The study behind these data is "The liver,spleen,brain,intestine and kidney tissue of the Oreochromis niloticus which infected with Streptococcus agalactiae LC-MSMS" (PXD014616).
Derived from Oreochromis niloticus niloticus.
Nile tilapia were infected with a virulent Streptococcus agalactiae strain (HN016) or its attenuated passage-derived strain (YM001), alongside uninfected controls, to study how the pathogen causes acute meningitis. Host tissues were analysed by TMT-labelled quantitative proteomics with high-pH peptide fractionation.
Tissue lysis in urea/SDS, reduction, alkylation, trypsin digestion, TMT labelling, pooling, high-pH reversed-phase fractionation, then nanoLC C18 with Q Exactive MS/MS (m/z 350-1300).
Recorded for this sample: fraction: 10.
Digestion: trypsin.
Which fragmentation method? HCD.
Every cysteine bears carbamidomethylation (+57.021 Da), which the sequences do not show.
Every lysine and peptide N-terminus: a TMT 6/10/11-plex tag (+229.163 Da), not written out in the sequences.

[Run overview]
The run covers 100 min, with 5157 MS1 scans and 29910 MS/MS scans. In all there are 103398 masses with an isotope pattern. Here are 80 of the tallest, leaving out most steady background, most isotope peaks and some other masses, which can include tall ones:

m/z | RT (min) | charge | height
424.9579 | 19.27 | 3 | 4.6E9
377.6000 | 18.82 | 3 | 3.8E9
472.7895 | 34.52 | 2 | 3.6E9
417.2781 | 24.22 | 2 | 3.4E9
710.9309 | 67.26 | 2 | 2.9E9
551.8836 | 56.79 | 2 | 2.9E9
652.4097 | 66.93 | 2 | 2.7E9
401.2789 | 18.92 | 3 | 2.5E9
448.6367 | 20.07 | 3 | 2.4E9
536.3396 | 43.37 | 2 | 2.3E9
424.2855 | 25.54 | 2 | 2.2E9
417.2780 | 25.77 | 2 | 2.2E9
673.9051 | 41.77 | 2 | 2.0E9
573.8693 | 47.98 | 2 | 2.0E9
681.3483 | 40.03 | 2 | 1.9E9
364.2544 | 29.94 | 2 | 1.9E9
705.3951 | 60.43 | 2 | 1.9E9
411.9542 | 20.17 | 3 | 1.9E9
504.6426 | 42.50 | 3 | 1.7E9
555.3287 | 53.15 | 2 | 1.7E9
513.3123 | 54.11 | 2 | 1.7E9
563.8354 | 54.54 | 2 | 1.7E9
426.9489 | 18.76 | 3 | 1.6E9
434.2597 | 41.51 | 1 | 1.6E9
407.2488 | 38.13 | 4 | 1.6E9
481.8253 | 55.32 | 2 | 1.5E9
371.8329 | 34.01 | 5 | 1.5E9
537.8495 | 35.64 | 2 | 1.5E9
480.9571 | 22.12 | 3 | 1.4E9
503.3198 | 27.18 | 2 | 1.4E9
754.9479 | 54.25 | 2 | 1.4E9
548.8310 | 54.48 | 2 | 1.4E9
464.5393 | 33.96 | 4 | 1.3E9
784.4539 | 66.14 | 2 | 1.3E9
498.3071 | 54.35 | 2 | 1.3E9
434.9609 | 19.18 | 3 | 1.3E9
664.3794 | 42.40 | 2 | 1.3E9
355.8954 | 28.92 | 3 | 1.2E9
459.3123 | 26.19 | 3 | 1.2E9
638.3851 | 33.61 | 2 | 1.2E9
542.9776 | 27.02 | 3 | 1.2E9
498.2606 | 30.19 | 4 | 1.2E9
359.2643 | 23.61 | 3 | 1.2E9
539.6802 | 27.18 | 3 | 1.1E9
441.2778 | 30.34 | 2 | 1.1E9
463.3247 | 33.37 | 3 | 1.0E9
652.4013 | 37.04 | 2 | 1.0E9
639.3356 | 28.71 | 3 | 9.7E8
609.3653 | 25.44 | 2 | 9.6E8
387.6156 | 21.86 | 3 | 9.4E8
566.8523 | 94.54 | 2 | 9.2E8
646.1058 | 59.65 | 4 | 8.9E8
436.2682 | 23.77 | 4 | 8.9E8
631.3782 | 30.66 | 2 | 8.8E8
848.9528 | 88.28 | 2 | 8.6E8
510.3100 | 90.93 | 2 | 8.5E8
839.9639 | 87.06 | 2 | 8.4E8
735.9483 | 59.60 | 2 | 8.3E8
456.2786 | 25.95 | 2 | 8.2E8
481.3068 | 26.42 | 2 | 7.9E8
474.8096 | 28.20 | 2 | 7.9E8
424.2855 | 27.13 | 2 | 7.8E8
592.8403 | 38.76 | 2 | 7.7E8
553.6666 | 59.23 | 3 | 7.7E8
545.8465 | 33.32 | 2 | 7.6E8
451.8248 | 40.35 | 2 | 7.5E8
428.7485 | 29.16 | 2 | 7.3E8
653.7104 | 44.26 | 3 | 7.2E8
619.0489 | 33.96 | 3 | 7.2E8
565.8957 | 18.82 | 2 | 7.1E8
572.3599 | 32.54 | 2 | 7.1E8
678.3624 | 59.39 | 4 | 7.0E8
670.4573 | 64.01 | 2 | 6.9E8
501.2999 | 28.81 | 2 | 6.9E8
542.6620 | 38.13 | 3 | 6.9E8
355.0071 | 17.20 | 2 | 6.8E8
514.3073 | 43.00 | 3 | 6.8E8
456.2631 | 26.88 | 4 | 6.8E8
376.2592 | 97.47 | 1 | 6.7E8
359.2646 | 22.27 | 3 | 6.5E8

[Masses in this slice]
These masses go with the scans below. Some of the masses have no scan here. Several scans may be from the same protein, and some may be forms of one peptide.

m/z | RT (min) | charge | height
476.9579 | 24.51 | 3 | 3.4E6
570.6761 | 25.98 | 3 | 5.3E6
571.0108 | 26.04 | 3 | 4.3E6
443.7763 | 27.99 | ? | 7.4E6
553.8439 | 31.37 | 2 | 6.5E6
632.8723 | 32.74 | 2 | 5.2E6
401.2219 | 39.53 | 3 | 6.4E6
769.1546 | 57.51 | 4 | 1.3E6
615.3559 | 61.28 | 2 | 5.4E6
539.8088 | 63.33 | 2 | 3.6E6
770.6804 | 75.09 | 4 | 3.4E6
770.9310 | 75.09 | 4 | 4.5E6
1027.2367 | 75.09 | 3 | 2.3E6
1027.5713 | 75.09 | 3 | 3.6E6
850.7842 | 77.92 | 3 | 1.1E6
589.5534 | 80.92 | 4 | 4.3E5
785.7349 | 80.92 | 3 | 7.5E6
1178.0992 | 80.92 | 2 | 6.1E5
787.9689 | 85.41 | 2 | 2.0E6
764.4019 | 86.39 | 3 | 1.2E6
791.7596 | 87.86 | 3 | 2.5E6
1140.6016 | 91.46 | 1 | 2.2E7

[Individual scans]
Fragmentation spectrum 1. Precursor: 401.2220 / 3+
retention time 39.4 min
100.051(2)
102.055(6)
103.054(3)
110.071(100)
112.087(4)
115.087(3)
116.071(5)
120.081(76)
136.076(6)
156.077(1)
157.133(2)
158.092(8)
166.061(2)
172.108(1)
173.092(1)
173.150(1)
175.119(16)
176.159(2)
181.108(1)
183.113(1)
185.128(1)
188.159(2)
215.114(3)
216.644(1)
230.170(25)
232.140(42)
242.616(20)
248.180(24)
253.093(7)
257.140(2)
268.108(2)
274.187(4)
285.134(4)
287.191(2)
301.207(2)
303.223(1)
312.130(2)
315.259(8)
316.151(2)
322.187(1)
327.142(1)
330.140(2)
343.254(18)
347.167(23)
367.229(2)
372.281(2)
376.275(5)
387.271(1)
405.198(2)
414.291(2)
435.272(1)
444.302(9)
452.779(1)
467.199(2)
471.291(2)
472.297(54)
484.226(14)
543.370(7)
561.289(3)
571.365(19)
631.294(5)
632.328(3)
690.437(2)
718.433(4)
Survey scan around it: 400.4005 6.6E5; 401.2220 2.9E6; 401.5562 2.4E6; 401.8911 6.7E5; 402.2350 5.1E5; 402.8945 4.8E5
Ions assigned: 175.119 y1 +R, 232.140 y2 +G, 347.167 y3 +D, 484.226 y4 +H, 242.616 y4++, 631.294 y5 +F, 316.151 y5++, 343.254 b1 +L, 472.297 b2 +E, 571.365 b3 +V, 718.433 b4 +F, 158.092 y1-NH3, 215.114 y2-NH3, 330.140 y3-NH3, 467.199 y4-NH3, 315.259 a1, 444.302 a2, 543.370 a3, 690.437 a4, 253.093 internal-HD, 257.140 internal-FH-CO, 285.134 internal-FH, 102.055 imm E, 110.071 imm H, 112.087 imm R-NH3, 120.081 imm F, 230.170 whole tag
Peptide: LEVFHDGR
P(correct): 99%

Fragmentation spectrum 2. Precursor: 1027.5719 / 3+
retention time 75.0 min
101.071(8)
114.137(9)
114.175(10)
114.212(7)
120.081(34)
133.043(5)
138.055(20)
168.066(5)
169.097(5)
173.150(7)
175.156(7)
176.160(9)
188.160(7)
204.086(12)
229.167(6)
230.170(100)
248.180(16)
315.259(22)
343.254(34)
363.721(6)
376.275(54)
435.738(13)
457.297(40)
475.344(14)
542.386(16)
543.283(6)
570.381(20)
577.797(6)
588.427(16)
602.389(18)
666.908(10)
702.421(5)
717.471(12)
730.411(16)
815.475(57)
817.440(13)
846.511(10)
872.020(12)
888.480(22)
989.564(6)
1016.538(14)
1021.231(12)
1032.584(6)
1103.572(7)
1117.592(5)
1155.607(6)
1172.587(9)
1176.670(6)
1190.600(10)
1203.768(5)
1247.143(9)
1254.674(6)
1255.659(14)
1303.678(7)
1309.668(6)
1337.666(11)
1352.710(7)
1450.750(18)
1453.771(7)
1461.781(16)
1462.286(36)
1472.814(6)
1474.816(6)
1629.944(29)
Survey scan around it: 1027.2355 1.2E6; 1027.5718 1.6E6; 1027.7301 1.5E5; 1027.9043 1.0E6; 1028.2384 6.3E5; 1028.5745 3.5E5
Ions assigned: 376.275 y1 +K, 475.344 y2 +V, 588.427 y3 +L, 717.471 y4 +E, 846.511 y5 +E, 1203.768 y6 +K, 602.389 y6++, 666.908 y7++ +E, 1629.944 y10 +PAE, 815.475 y10++, 872.020 y11++ +L, 1032.584 y14++ +SSF, 1255.659 y18++, 343.254 b1 +L, 457.297 b2 +N, 570.381 b3 +I, 730.411 b4 +C, 817.440 b5 +S, 888.480 b6 +A, 1016.538 b7 +Q, 1103.572 b8 +S, 1190.600 b9 +S, 1337.666 b10 +F, 1450.750 b11 +L, 1117.592 b16++, 1352.710 b20++, 1247.143 y18-NH3++, 1303.678 y19-NH3++, 1172.587 b9-H2O, 315.259 a1, 542.386 a3, 702.421 a4, 1309.668 a10, 1021.231 parent-H2O+++, 169.097 internal-PA, 101.071 imm Q, 120.081 imm F, 133.043 imm C(cam), 230.170 whole tag
Peptide: LNICSAQSSFLPAEEKEELVK via the M+1 peak
P(correct): 99%

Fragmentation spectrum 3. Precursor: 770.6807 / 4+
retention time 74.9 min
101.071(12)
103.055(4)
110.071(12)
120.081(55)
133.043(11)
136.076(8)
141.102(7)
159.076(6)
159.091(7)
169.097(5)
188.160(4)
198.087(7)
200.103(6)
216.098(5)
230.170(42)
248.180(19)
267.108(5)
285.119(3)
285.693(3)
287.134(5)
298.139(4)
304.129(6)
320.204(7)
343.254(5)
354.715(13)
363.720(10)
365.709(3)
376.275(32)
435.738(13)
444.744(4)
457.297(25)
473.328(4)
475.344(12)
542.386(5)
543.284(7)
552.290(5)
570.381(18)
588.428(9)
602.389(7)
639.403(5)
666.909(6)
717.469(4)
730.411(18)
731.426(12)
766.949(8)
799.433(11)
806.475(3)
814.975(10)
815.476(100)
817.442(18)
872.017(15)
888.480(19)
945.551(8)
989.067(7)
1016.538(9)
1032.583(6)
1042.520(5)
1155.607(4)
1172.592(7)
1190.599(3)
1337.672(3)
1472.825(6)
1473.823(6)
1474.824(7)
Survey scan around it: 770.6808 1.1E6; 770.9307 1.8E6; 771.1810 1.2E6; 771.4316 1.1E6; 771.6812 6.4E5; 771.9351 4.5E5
Ions assigned: 376.275 y1 +K, 475.344 y2 +V, 588.428 y3 +L, 717.469 y4 +E, 602.389 y6++ +KE, 666.909 y7++ +E, 731.426 y8++ +E, 766.949 y9++ +A, 815.476 y10++ +P, 872.017 y11++ +L, 945.551 y12++ +F, 989.067 y13++ +S, 1032.583 y14++ +S, 343.254 b1 +L, 457.297 b2 +N, 570.381 b3 +I, 730.411 b4 +C, 817.442 b5 +S, 888.480 b6 +A, 1016.538 b7 +Q, 1190.599 b9 +SS, 1337.672 b10 +F, 806.475 y10-H2O++, 799.433 b5-H2O, 1172.592 b9-H2O, 542.386 a3, 141.102 internal-PA-CO, 159.076 internal-SA, 169.097 internal-PA, 198.087 internal-QS-H2O, 200.103 internal-AQ, 216.098 internal-QS, 287.134 internal-SAQ, 298.139 internal-PAE, 101.071 imm Q, 120.081 imm F, 133.043 imm C(cam), 230.170 whole tag
Peptide: LNICSAQSSFLPAEEKEELVK
P(correct): 99%

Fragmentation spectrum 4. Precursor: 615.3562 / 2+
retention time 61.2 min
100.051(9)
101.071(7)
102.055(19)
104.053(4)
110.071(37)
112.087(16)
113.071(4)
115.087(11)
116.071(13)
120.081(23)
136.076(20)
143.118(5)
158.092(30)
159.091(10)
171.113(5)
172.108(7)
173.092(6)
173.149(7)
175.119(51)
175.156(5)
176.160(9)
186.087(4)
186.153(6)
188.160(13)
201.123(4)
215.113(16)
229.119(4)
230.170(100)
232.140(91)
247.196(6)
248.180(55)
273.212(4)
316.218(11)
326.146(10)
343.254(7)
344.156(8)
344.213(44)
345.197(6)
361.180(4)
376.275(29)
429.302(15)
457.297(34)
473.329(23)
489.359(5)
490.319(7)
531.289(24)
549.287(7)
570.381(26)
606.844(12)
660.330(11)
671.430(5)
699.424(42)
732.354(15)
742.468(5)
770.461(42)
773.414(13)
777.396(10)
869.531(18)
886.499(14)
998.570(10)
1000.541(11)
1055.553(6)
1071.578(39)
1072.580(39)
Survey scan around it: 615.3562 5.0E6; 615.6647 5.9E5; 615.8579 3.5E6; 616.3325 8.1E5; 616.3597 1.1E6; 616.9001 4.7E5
Ions assigned: 175.119 y1 +R, 232.140 y2 +G, 361.180 y3 +E, 531.289 y5 +AV, 660.330 y6 +E, 773.414 y7 +L, 886.499 y8 +L, 344.213 b1 +N, 457.297 b2 +L, 570.381 b3 +L, 699.424 b4 +E, 770.461 b5 +A, 869.531 b6 +V, 998.570 b7 +E, 158.092 y1-NH3, 215.113 y2-NH3, 344.156 y3-NH3, 316.218 a1, 429.302 a2, 671.430 a4, 742.468 a5, 606.844 parent-NH3++, 143.118 internal-AV-CO, 171.113 internal-AV, 201.123 internal-VE-CO, 229.119 internal-VE, 102.055 imm E, 112.087 imm R-NH3, 230.170 whole tag
Peptide: NLLEAVEGR
P(correct): 99%

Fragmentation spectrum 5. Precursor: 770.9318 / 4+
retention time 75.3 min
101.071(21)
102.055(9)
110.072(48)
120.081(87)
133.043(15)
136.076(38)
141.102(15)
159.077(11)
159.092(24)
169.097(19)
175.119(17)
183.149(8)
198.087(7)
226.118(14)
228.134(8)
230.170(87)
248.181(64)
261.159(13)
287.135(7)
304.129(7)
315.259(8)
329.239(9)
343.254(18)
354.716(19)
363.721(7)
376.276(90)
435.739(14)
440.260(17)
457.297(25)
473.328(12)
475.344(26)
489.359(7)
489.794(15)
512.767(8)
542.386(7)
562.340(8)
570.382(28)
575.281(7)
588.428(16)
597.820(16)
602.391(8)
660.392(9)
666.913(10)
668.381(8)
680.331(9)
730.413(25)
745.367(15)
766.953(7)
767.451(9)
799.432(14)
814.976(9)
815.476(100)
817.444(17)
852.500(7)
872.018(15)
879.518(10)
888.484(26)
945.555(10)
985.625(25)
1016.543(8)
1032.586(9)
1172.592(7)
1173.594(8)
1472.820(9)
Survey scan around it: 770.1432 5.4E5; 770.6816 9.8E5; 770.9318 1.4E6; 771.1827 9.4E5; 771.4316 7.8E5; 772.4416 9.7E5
Ions assigned: 376.276 y1 +K, 475.344 y2 +V, 588.428 y3 +L, 602.391 y6++ +KEE, 666.913 y7++ +E, 766.953 y9++ +AE, 815.476 y10++ +P, 872.018 y11++ +L, 945.555 y12++ +F, 1032.586 y14++ +SS, 343.254 b1 +L, 457.297 b2 +N, 570.382 b3 +I, 730.413 b4 +C, 817.444 b5 +S, 888.484 b6 +A, 1016.543 b7 +Q, 799.432 b5-H2O, 1172.592 b9-H2O, 315.259 a1, 542.386 a3, 141.102 internal-PA-CO, 159.077 internal-SA, 169.097 internal-PA, 228.134 internal-NI, 261.159 internal-FL, 287.135 internal-SAQ, 101.071 imm Q, 102.055 imm E, 120.081 imm F, 133.043 imm C(cam), 230.170 whole tag, 767.451 y9++ 13C, 1173.594 b9-H2O 13C
Peptide: LNICSAQSSFLPAEEKEELVK via the M+1 peak
P(correct): 99%

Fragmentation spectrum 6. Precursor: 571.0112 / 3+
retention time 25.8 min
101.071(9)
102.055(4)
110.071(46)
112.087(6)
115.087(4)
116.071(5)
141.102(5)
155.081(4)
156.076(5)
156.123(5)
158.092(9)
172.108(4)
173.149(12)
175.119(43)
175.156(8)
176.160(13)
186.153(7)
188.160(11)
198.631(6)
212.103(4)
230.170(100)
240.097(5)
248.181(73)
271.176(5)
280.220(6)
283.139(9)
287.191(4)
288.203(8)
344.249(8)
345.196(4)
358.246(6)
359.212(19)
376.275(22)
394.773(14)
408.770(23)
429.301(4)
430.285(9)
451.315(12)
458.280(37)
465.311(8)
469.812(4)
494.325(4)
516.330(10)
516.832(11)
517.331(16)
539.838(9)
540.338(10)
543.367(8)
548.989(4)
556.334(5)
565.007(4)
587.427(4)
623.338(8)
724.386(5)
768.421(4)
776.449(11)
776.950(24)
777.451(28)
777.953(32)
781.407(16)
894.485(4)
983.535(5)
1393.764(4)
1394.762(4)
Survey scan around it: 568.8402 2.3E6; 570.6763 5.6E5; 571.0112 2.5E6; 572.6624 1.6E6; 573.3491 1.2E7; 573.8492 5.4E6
Ions assigned: 376.275 y1 +K, 623.338 y3 +SC, 724.386 y4 +T, 781.407 y5 +G, 894.485 y6 +I, 587.427 b1 +K, 358.246 b2++ +Q, 408.770 b3++ +T, 465.311 b4++ +I, 565.007 parent-NH3+++, 101.071 imm Q, 230.170 whole tag
Peptide: KQTIGTSCK via the M+1 peak
P(correct): 90%

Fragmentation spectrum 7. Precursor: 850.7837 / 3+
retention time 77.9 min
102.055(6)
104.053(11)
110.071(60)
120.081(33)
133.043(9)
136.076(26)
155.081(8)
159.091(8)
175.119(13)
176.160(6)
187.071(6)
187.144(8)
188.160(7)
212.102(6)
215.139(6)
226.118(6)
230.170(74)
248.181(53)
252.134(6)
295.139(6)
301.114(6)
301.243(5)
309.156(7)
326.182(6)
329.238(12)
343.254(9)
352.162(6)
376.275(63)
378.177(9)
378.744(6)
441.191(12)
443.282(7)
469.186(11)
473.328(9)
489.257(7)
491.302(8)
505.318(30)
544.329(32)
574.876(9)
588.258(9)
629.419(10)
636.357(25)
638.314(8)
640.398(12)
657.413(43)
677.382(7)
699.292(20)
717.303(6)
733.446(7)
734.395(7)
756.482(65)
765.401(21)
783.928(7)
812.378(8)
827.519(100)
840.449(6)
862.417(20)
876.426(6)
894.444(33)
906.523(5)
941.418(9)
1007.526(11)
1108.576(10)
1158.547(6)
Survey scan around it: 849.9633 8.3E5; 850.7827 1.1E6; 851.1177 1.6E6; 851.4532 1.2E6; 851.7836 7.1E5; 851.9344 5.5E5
Ions assigned: 376.275 y1 +K, 505.318 y2 +E, 636.357 y3 +M, 765.401 y4 +E, 894.444 y5 +E, 1007.526 y6 +I, 1108.576 y7 +T, 862.417 y13++, 329.238 b1 +V, 443.282 b2 +N, 544.329 b3 +T, 657.413 b4 +I, 756.482 b5 +V, 827.519 b6 +A, 876.426 y5-H2O, 301.243 a1, 629.419 a4, 155.081 internal-PG, 187.144 internal-TI-CO, 212.102 internal-PGG, 215.139 internal-TI, 252.134 internal-PPG, 309.156 internal-PPGG, 469.186 internal-PPGGC, 102.055 imm E, 104.053 imm M, 120.081 imm F, 133.043 imm C(cam), 230.170 whole tag
Peptide: VNTIVAPPGGCFTIEEMEK
P(correct): 99%

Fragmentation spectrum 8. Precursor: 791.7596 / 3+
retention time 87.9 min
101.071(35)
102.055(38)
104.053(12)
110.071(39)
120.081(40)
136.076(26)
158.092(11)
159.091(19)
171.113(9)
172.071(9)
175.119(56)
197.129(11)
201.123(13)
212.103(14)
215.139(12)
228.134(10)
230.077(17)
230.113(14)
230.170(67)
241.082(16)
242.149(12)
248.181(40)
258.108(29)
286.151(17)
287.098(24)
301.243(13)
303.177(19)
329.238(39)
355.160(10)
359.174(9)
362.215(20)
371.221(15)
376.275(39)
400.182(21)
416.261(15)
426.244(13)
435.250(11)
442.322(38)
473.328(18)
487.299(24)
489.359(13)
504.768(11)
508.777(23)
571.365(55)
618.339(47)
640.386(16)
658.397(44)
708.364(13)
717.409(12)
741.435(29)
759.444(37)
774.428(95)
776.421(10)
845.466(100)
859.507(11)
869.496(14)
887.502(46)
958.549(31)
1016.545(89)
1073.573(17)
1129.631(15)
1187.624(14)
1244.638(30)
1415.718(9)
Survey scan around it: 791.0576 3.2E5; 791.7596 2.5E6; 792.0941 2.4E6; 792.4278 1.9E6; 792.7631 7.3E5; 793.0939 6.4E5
Ions assigned: 175.119 y1 +R, 303.177 y2 +Q, 416.261 y3 +L, 487.299 y4 +A, 618.339 y5 +M, 717.409 y6 +V, 774.428 y7 +G, 845.466 y8 +A, 958.549 y9 +L, 1073.573 y10 +D, 1187.624 y11 +N, 1244.638 y12 +G, 329.238 b1 +V, 442.322 b2 +I, 571.365 b3 +E, 658.397 b4 +S, 759.444 b5 +T, 887.502 b6 +Q, 1016.545 b7 +E, 1129.631 b8 +L, 1415.718 b11 +GND, 158.092 y1-NH3, 286.151 y2-NH3, 640.386 b4-H2O, 741.435 b5-H2O, 869.496 b6-H2O, 301.243 a1, 859.507 a6, 171.113 internal-LG, 172.071 internal-GN, 212.103 internal-TQ-H2O, 228.134 internal-AGV, 230.077 internal-ND, 230.113 internal-TQ, 242.149 internal-LQ, 258.108 internal-QE, 287.098 internal-GND, 359.174 internal-AGVM, 400.182 internal-LGND, 101.071 imm Q, 102.055 imm E, 104.053 imm M, 230.170 whole tag
Peptide: VIESTQELGNDLAGVMALQR
P(correct): 99%

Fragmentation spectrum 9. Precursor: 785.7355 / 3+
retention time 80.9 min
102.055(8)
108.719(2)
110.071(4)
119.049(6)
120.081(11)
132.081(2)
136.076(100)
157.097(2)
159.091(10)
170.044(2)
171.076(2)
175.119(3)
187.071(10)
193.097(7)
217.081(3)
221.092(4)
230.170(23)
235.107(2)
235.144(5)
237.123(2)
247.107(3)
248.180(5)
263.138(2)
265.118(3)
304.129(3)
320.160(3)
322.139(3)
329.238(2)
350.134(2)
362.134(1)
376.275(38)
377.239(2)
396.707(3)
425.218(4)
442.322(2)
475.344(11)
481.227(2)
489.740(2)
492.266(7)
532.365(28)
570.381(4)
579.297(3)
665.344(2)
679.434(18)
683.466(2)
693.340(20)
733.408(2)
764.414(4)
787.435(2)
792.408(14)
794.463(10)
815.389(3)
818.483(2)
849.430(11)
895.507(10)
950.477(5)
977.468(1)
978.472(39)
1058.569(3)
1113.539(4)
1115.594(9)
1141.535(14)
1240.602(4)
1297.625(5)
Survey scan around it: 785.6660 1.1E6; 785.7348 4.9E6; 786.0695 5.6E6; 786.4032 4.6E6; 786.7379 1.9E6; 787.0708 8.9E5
Ions assigned: 376.275 y1 +K, 475.344 y2 +V, 532.365 y3 +G, 679.434 y4 +F, 794.463 y5 +D, 895.507 y6 +T, 1058.569 y7 +Y, 1115.594 y8 +G, 377.239 b1 +F, 492.266 b2 +D, 579.297 b3 +S, 693.340 b4 +N, 792.408 b5 +V, 849.430 b6 +G, 978.472 b7 +E, 1141.535 b8 +Y, 1240.602 b9 +V, 1297.625 b10 +G, 665.344 a4, 764.414 a5, 950.477 a7, 1113.539 a8, 157.097 internal-VG, 187.071 internal-GE, 193.097 internal-GY-CO, 217.081 internal-TD, 221.092 internal-GY, 235.144 internal-YV-CO, 237.123 internal-YT-CO, 247.107 internal-YT-H2O, 263.138 internal-YV, 265.118 internal-YT, 304.129 internal-GYT-H2O, 320.160 internal-YVG, 322.139 internal-GYT, 350.134 internal-GEY, 102.055 imm E, 120.081 imm F, 136.076 imm Y, 230.170 whole tag
Peptide: FDSNVGEYVGYTDFGVK
P(correct): 99%

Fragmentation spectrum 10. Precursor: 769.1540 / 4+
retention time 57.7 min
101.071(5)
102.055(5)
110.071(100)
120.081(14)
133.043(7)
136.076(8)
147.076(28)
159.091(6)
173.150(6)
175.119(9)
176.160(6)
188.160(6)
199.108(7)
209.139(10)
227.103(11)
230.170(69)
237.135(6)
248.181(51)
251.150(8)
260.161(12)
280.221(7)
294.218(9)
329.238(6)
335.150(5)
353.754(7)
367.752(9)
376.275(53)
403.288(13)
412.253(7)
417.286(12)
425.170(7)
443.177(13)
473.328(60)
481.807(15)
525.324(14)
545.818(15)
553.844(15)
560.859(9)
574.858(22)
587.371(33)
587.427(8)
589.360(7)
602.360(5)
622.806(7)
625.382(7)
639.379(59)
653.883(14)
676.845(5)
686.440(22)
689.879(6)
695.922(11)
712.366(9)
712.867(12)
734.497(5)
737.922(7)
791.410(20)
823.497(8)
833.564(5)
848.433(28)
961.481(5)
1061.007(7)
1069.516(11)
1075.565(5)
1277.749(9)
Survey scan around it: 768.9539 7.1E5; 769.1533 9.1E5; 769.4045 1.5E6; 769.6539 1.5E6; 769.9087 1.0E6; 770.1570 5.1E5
Ions assigned: 376.275 y1 +K, 473.328 y2 +P, 587.371 y3 +N, 686.440 y4 +V, 823.497 y5 +H, 412.253 y5++, 689.879 y10++, 587.427 b1 +K, 294.218 b1++, 734.497 b2 +F, 367.752 b2++, 833.564 b3 +V, 417.286 b3++, 553.844 b5++ +LC, 589.360 b6++ +A, 653.883 b7++ +E, 791.410 b9++ +CD, 848.433 b10++ +N, 961.481 b12++ +PE, 1069.516 b14++ +TD, 1061.007 b14-NH3++, 199.108 internal-PE-CO, 209.139 internal-HV-CO, 227.103 internal-PE, 237.135 internal-HV, 251.150 internal-LH, 443.177 internal-PETD, 102.055 imm E, 110.071 imm H, 120.081 imm F, 133.043 imm C(cam), 230.170 whole tag
Peptide: KFVLCAECDNPETDLHVNPK
P(correct): 99%

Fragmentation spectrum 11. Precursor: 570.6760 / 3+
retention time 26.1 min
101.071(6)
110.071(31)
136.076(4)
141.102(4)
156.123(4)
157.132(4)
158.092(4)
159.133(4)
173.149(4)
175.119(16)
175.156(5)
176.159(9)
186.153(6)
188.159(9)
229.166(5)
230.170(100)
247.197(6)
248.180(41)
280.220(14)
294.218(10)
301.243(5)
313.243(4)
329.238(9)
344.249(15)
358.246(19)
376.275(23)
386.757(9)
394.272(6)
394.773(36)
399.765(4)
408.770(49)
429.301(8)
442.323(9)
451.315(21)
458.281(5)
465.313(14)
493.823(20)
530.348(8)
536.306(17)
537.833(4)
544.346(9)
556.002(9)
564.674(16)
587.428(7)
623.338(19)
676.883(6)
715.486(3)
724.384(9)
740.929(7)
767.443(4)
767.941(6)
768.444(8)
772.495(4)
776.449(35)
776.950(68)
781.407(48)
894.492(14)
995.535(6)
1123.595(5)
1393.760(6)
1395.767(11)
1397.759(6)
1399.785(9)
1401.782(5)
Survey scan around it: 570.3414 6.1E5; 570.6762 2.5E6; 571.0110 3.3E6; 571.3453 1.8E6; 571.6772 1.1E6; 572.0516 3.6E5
Ions assigned: 376.275 y1 +K, 536.306 y2 +C, 623.338 y3 +S, 724.384 y4 +T, 781.407 y5 +G, 894.492 y6 +I, 995.535 y7 +T, 1123.595 y8 +Q, 587.428 b1 +K, 294.218 b1++, 715.486 b2 +Q, 358.246 b2++, 408.770 b3++ +T, 465.313 b4++ +I, 493.823 b5++ +G, 544.346 b6++ +T, 399.765 b3-H2O++, 564.674 parent-H2O+++, 101.071 imm Q, 230.170 whole tag
Peptide: KQTIGTSCK
P(correct): 99%

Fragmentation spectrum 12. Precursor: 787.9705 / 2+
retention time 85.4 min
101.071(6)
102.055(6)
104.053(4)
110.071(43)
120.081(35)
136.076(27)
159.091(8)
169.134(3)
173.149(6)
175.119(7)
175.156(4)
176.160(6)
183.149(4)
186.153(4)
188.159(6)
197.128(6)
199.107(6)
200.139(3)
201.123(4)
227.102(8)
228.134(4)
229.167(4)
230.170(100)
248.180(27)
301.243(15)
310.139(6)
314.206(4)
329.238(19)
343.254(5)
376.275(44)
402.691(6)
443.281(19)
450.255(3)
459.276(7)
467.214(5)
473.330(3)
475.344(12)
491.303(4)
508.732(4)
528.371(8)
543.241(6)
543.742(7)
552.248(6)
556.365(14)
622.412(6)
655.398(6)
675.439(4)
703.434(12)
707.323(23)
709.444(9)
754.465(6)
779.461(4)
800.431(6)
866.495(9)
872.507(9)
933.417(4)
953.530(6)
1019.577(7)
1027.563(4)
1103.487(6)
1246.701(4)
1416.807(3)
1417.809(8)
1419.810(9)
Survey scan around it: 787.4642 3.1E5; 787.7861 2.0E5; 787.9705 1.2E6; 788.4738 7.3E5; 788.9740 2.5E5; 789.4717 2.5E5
Ions assigned: 376.275 y1 +K, 475.344 y2 +V, 622.412 y3 +F, 709.444 y4 +S, 872.507 y5 +Y, 1019.577 y6 +F, 1246.701 y8 +NL, 329.238 b1 +V, 443.281 b2 +N, 556.365 b3 +L, 703.434 b4 +F, 866.495 b5 +Y, 953.530 b6 +S, 301.243 a1, 528.371 a3, 675.439 a4, 779.461 parent-NH3++, 120.081 imm F, 136.076 imm Y, 230.170 whole tag
Peptide: VNLFYSFVK
P(correct): 99%

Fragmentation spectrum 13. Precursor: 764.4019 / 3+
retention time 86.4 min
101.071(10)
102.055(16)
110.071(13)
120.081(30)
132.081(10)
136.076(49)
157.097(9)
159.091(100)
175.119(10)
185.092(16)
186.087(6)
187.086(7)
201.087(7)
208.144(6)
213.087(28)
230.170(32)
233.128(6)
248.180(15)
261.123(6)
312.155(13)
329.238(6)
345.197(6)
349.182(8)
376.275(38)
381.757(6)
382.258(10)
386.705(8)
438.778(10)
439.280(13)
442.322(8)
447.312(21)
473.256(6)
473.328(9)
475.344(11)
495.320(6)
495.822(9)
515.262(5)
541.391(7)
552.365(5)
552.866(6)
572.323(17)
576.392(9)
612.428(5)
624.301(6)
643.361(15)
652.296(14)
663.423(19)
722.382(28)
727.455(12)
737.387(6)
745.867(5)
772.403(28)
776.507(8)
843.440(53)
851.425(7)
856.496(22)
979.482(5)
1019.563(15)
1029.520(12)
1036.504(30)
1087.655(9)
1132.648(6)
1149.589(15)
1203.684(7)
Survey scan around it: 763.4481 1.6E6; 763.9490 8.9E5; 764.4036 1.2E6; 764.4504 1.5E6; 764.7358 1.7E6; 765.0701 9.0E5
Ions assigned: 175.119 y1 +R, 349.182 y3 +SS, 722.382 y6 +PYL, 851.425 y7 +E, 979.482 y8 +Q, 1036.504 y9 +G, 1149.589 y10 +L, 345.197 b1 +D, 473.256 b3 +AG, 572.323 b4 +V, 643.361 b5 +A, 772.403 b6 +E, 843.440 b7 +A, 1029.520 b8 +W, 157.097 internal-GV, 186.087 internal-GQ, 201.087 internal-AE, 233.128 internal-PY-CO, 261.123 internal-PY, 101.071 imm Q, 102.055 imm E, 136.076 imm Y, 159.091 imm W, 230.170 whole tag
Peptide: DAGVAEAWLLGQEPYLSSR
P(correct): 99%

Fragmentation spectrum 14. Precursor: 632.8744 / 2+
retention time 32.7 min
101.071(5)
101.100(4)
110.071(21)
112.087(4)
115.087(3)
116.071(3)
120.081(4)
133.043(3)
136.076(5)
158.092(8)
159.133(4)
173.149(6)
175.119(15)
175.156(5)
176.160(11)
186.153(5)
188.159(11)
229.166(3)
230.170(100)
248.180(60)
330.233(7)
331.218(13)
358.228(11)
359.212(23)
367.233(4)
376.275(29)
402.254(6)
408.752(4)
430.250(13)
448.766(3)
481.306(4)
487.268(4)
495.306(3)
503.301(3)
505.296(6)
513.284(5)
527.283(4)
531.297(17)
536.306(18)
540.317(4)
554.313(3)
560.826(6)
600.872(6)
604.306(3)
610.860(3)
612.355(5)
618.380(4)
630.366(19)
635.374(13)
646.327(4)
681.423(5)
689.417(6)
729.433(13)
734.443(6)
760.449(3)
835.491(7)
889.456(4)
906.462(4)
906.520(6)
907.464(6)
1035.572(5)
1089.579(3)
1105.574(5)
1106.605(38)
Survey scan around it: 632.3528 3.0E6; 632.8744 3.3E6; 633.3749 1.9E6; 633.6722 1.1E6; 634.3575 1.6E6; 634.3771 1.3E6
Ions assigned: 376.275 y1 +K, 536.306 y2 +C, 635.374 y3 +V, 734.443 y4 +V, 835.491 y5 +T, 906.520 y6 +A, 359.212 b1 +E, 430.250 b2 +A, 531.297 b3 +T, 630.366 b4 +V, 729.433 b5 +V, 889.456 b6 +C, 513.284 b3-H2O, 612.355 b4-H2O, 331.218 a1, 402.254 a2, 503.301 a3, 133.043 imm C(cam), 230.170 whole tag
Peptide: EATVVCK
P(correct): 90%
Likely interfering peptide: QFIAAQGGSR (2+), giving 175.119 y1, 505.296 b2, 618.380 b3, 646.327 y7, 689.417 b4, 760.449 b5

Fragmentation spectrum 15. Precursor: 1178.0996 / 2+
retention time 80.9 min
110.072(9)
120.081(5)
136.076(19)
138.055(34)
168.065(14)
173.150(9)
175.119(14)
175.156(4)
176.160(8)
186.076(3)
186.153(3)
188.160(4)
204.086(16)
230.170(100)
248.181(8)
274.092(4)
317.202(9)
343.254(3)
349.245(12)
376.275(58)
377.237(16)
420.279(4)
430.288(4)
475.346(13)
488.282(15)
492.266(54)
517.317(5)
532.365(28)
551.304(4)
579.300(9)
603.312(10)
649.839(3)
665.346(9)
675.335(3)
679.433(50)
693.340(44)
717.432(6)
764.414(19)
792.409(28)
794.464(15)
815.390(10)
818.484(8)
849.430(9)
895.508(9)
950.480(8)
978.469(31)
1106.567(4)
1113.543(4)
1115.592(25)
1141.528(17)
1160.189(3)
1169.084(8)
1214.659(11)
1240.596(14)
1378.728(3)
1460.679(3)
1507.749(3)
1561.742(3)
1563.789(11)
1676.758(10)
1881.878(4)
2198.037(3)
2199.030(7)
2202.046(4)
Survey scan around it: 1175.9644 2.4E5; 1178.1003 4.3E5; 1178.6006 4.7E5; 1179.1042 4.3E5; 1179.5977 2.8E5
Same neutral mass as scan 9, at another charge and at about the same time. Shared peaks include scan 9's b9, y1, y2, y3, y4, y5, y6 and y8.
Ions assigned: 376.275 y1 +K, 475.346 y2 +V, 532.365 y3 +G, 679.433 y4 +F, 794.464 y5 +D, 895.508 y6 +T, 1115.592 y8 +GY, 1214.659 y9 +V, 1563.789 y12 +GEY, 377.237 b1 +F, 492.266 b2 +D, 579.300 b3 +S, 693.340 b4 +N, 792.409 b5 +V, 849.430 b6 +G, 978.469 b7 +E, 1141.528 b8 +Y, 1240.596 b9 +V, 1460.679 b11 +GY, 1561.742 b12 +T, 1676.758 b13 +D, 675.335 b4-H2O, 349.245 a1, 551.304 a3, 665.346 a4, 764.414 a5, 950.480 a7, 1113.543 a8, 1169.084 parent-H2O++, 120.081 imm F, 136.076 imm Y, 230.170 whole tag
Peptide: FDSNVGEYVGYTDFGVK
P(correct): 99%
Likely interfering peptide: SLSSLTYSSLCIPDDIAER (2+), giving 175.119 y1, 430.288 b2, 488.282 y4, 517.317 b3, 603.312 y5, 717.432 b5, 815.390 y7, 818.484 b6

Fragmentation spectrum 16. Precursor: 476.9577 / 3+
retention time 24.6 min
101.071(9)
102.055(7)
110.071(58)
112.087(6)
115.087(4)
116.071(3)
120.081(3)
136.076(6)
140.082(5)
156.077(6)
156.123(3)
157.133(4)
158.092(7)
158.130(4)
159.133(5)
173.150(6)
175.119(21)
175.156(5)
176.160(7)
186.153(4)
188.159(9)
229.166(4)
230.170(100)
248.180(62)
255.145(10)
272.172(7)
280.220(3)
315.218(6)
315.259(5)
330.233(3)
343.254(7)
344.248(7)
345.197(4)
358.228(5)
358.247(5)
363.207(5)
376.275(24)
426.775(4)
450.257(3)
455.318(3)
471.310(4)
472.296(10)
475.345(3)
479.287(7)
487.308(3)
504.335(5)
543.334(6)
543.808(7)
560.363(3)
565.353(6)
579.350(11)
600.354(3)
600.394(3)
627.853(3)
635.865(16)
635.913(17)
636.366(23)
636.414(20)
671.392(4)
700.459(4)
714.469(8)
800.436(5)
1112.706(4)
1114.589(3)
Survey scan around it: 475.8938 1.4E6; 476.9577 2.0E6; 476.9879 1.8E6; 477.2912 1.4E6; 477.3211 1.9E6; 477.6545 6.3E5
Ions assigned: 175.119 y1 +R, 272.172 y2 +P, 315.218 y3++ +K, 479.287 y6++ +AQE, 543.808 y7++ +E, 343.254 b1 +I, 472.296 b2 +E, 543.334 b3 +A, 671.392 b4 +Q, 800.436 b5 +E, 579.350 b6++ +K, 158.092 y1-NH3, 255.145 y2-NH3, 315.259 a1, 101.071 imm Q, 102.055 imm E, 112.087 imm R-NH3, 230.170 whole tag
Peptide: IEAQEKPR
P(correct): 99%

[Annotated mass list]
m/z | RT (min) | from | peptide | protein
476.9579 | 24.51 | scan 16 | IEAQEKPR | SPTBN1
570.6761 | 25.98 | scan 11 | KQTIGTSCK | EIF5
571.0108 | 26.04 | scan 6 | KQTIGTSCK via the M+1 peak | EIF5
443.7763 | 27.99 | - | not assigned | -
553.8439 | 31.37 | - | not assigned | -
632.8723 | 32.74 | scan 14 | EATVVCK | Soluble scavenger receptor cysteine-rich domain-containing protein SSC5D (A0A669DZR2)
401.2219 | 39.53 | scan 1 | LEVFHDGR | Soluble scavenger receptor cysteine-rich domain-containing protein SSC5D (A0A669DZR2)
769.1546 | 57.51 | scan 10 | KFVLCAECDNPETDLHVNPK | EIF5
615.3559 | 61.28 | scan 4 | NLLEAVEGR | SPTBN1
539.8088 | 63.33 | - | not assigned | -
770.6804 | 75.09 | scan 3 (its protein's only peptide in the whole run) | LNICSAQSSFLPAEEKEELVK | ADA (rests on one peptide)
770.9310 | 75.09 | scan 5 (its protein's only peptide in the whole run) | LNICSAQSSFLPAEEKEELVK via the M+1 peak | ADA (rests on one peptide)
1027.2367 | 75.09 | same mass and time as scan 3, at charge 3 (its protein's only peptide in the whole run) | LNICSAQSSFLPAEEKEELVK | ADA (rests on one peptide)
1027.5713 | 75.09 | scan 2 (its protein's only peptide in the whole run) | LNICSAQSSFLPAEEKEELVK via the M+1 peak | ADA (rests on one peptide)
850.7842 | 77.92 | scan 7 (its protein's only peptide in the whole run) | VNTIVAPPGGCFTIEEMEK | AGXT (rests on one peptide)
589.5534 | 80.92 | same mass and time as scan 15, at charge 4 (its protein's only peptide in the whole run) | FDSNVGEYVGYTDFGVK | a variant or close relative of Orni-DAB (rests on one peptide)
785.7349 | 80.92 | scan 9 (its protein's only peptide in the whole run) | FDSNVGEYVGYTDFGVK | a variant or close relative of Orni-DAB (rests on one peptide)
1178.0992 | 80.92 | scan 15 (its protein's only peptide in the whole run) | FDSNVGEYVGYTDFGVK | a variant or close relative of Orni-DAB (rests on one peptide)
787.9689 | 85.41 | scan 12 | VNLFYSFVK | EIF5
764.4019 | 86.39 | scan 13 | DAGVAEAWLLGQEPYLSSR | SPTBN1
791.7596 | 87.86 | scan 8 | VIESTQELGNDLAGVMALQR | SPTBN1
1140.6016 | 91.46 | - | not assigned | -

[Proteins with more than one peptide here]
- Scans 1 and 14: 2 peptides of Soluble scavenger receptor cysteine-rich domain-containing protein SSC5D (LOC100699270, A0A669DZR2). These scans cover residues 350-357 and 370-376 of its 1267 residues.
- Scans 4, 8, 13 and 16: 4 peptides of Spectrin beta chain (SPTBN1, I3KE46). These scans cover residues 977-996, 1899-1907, 1938-1945 and 2029-2047 of its 2346 residues.
- Scans 6, 10, 11 and 12: 3 peptides of Eukaryotic translation initiation factor 5 (EIF5, I3K3D3). These scans cover residues 95-123 and 236-244 of its 441 residues.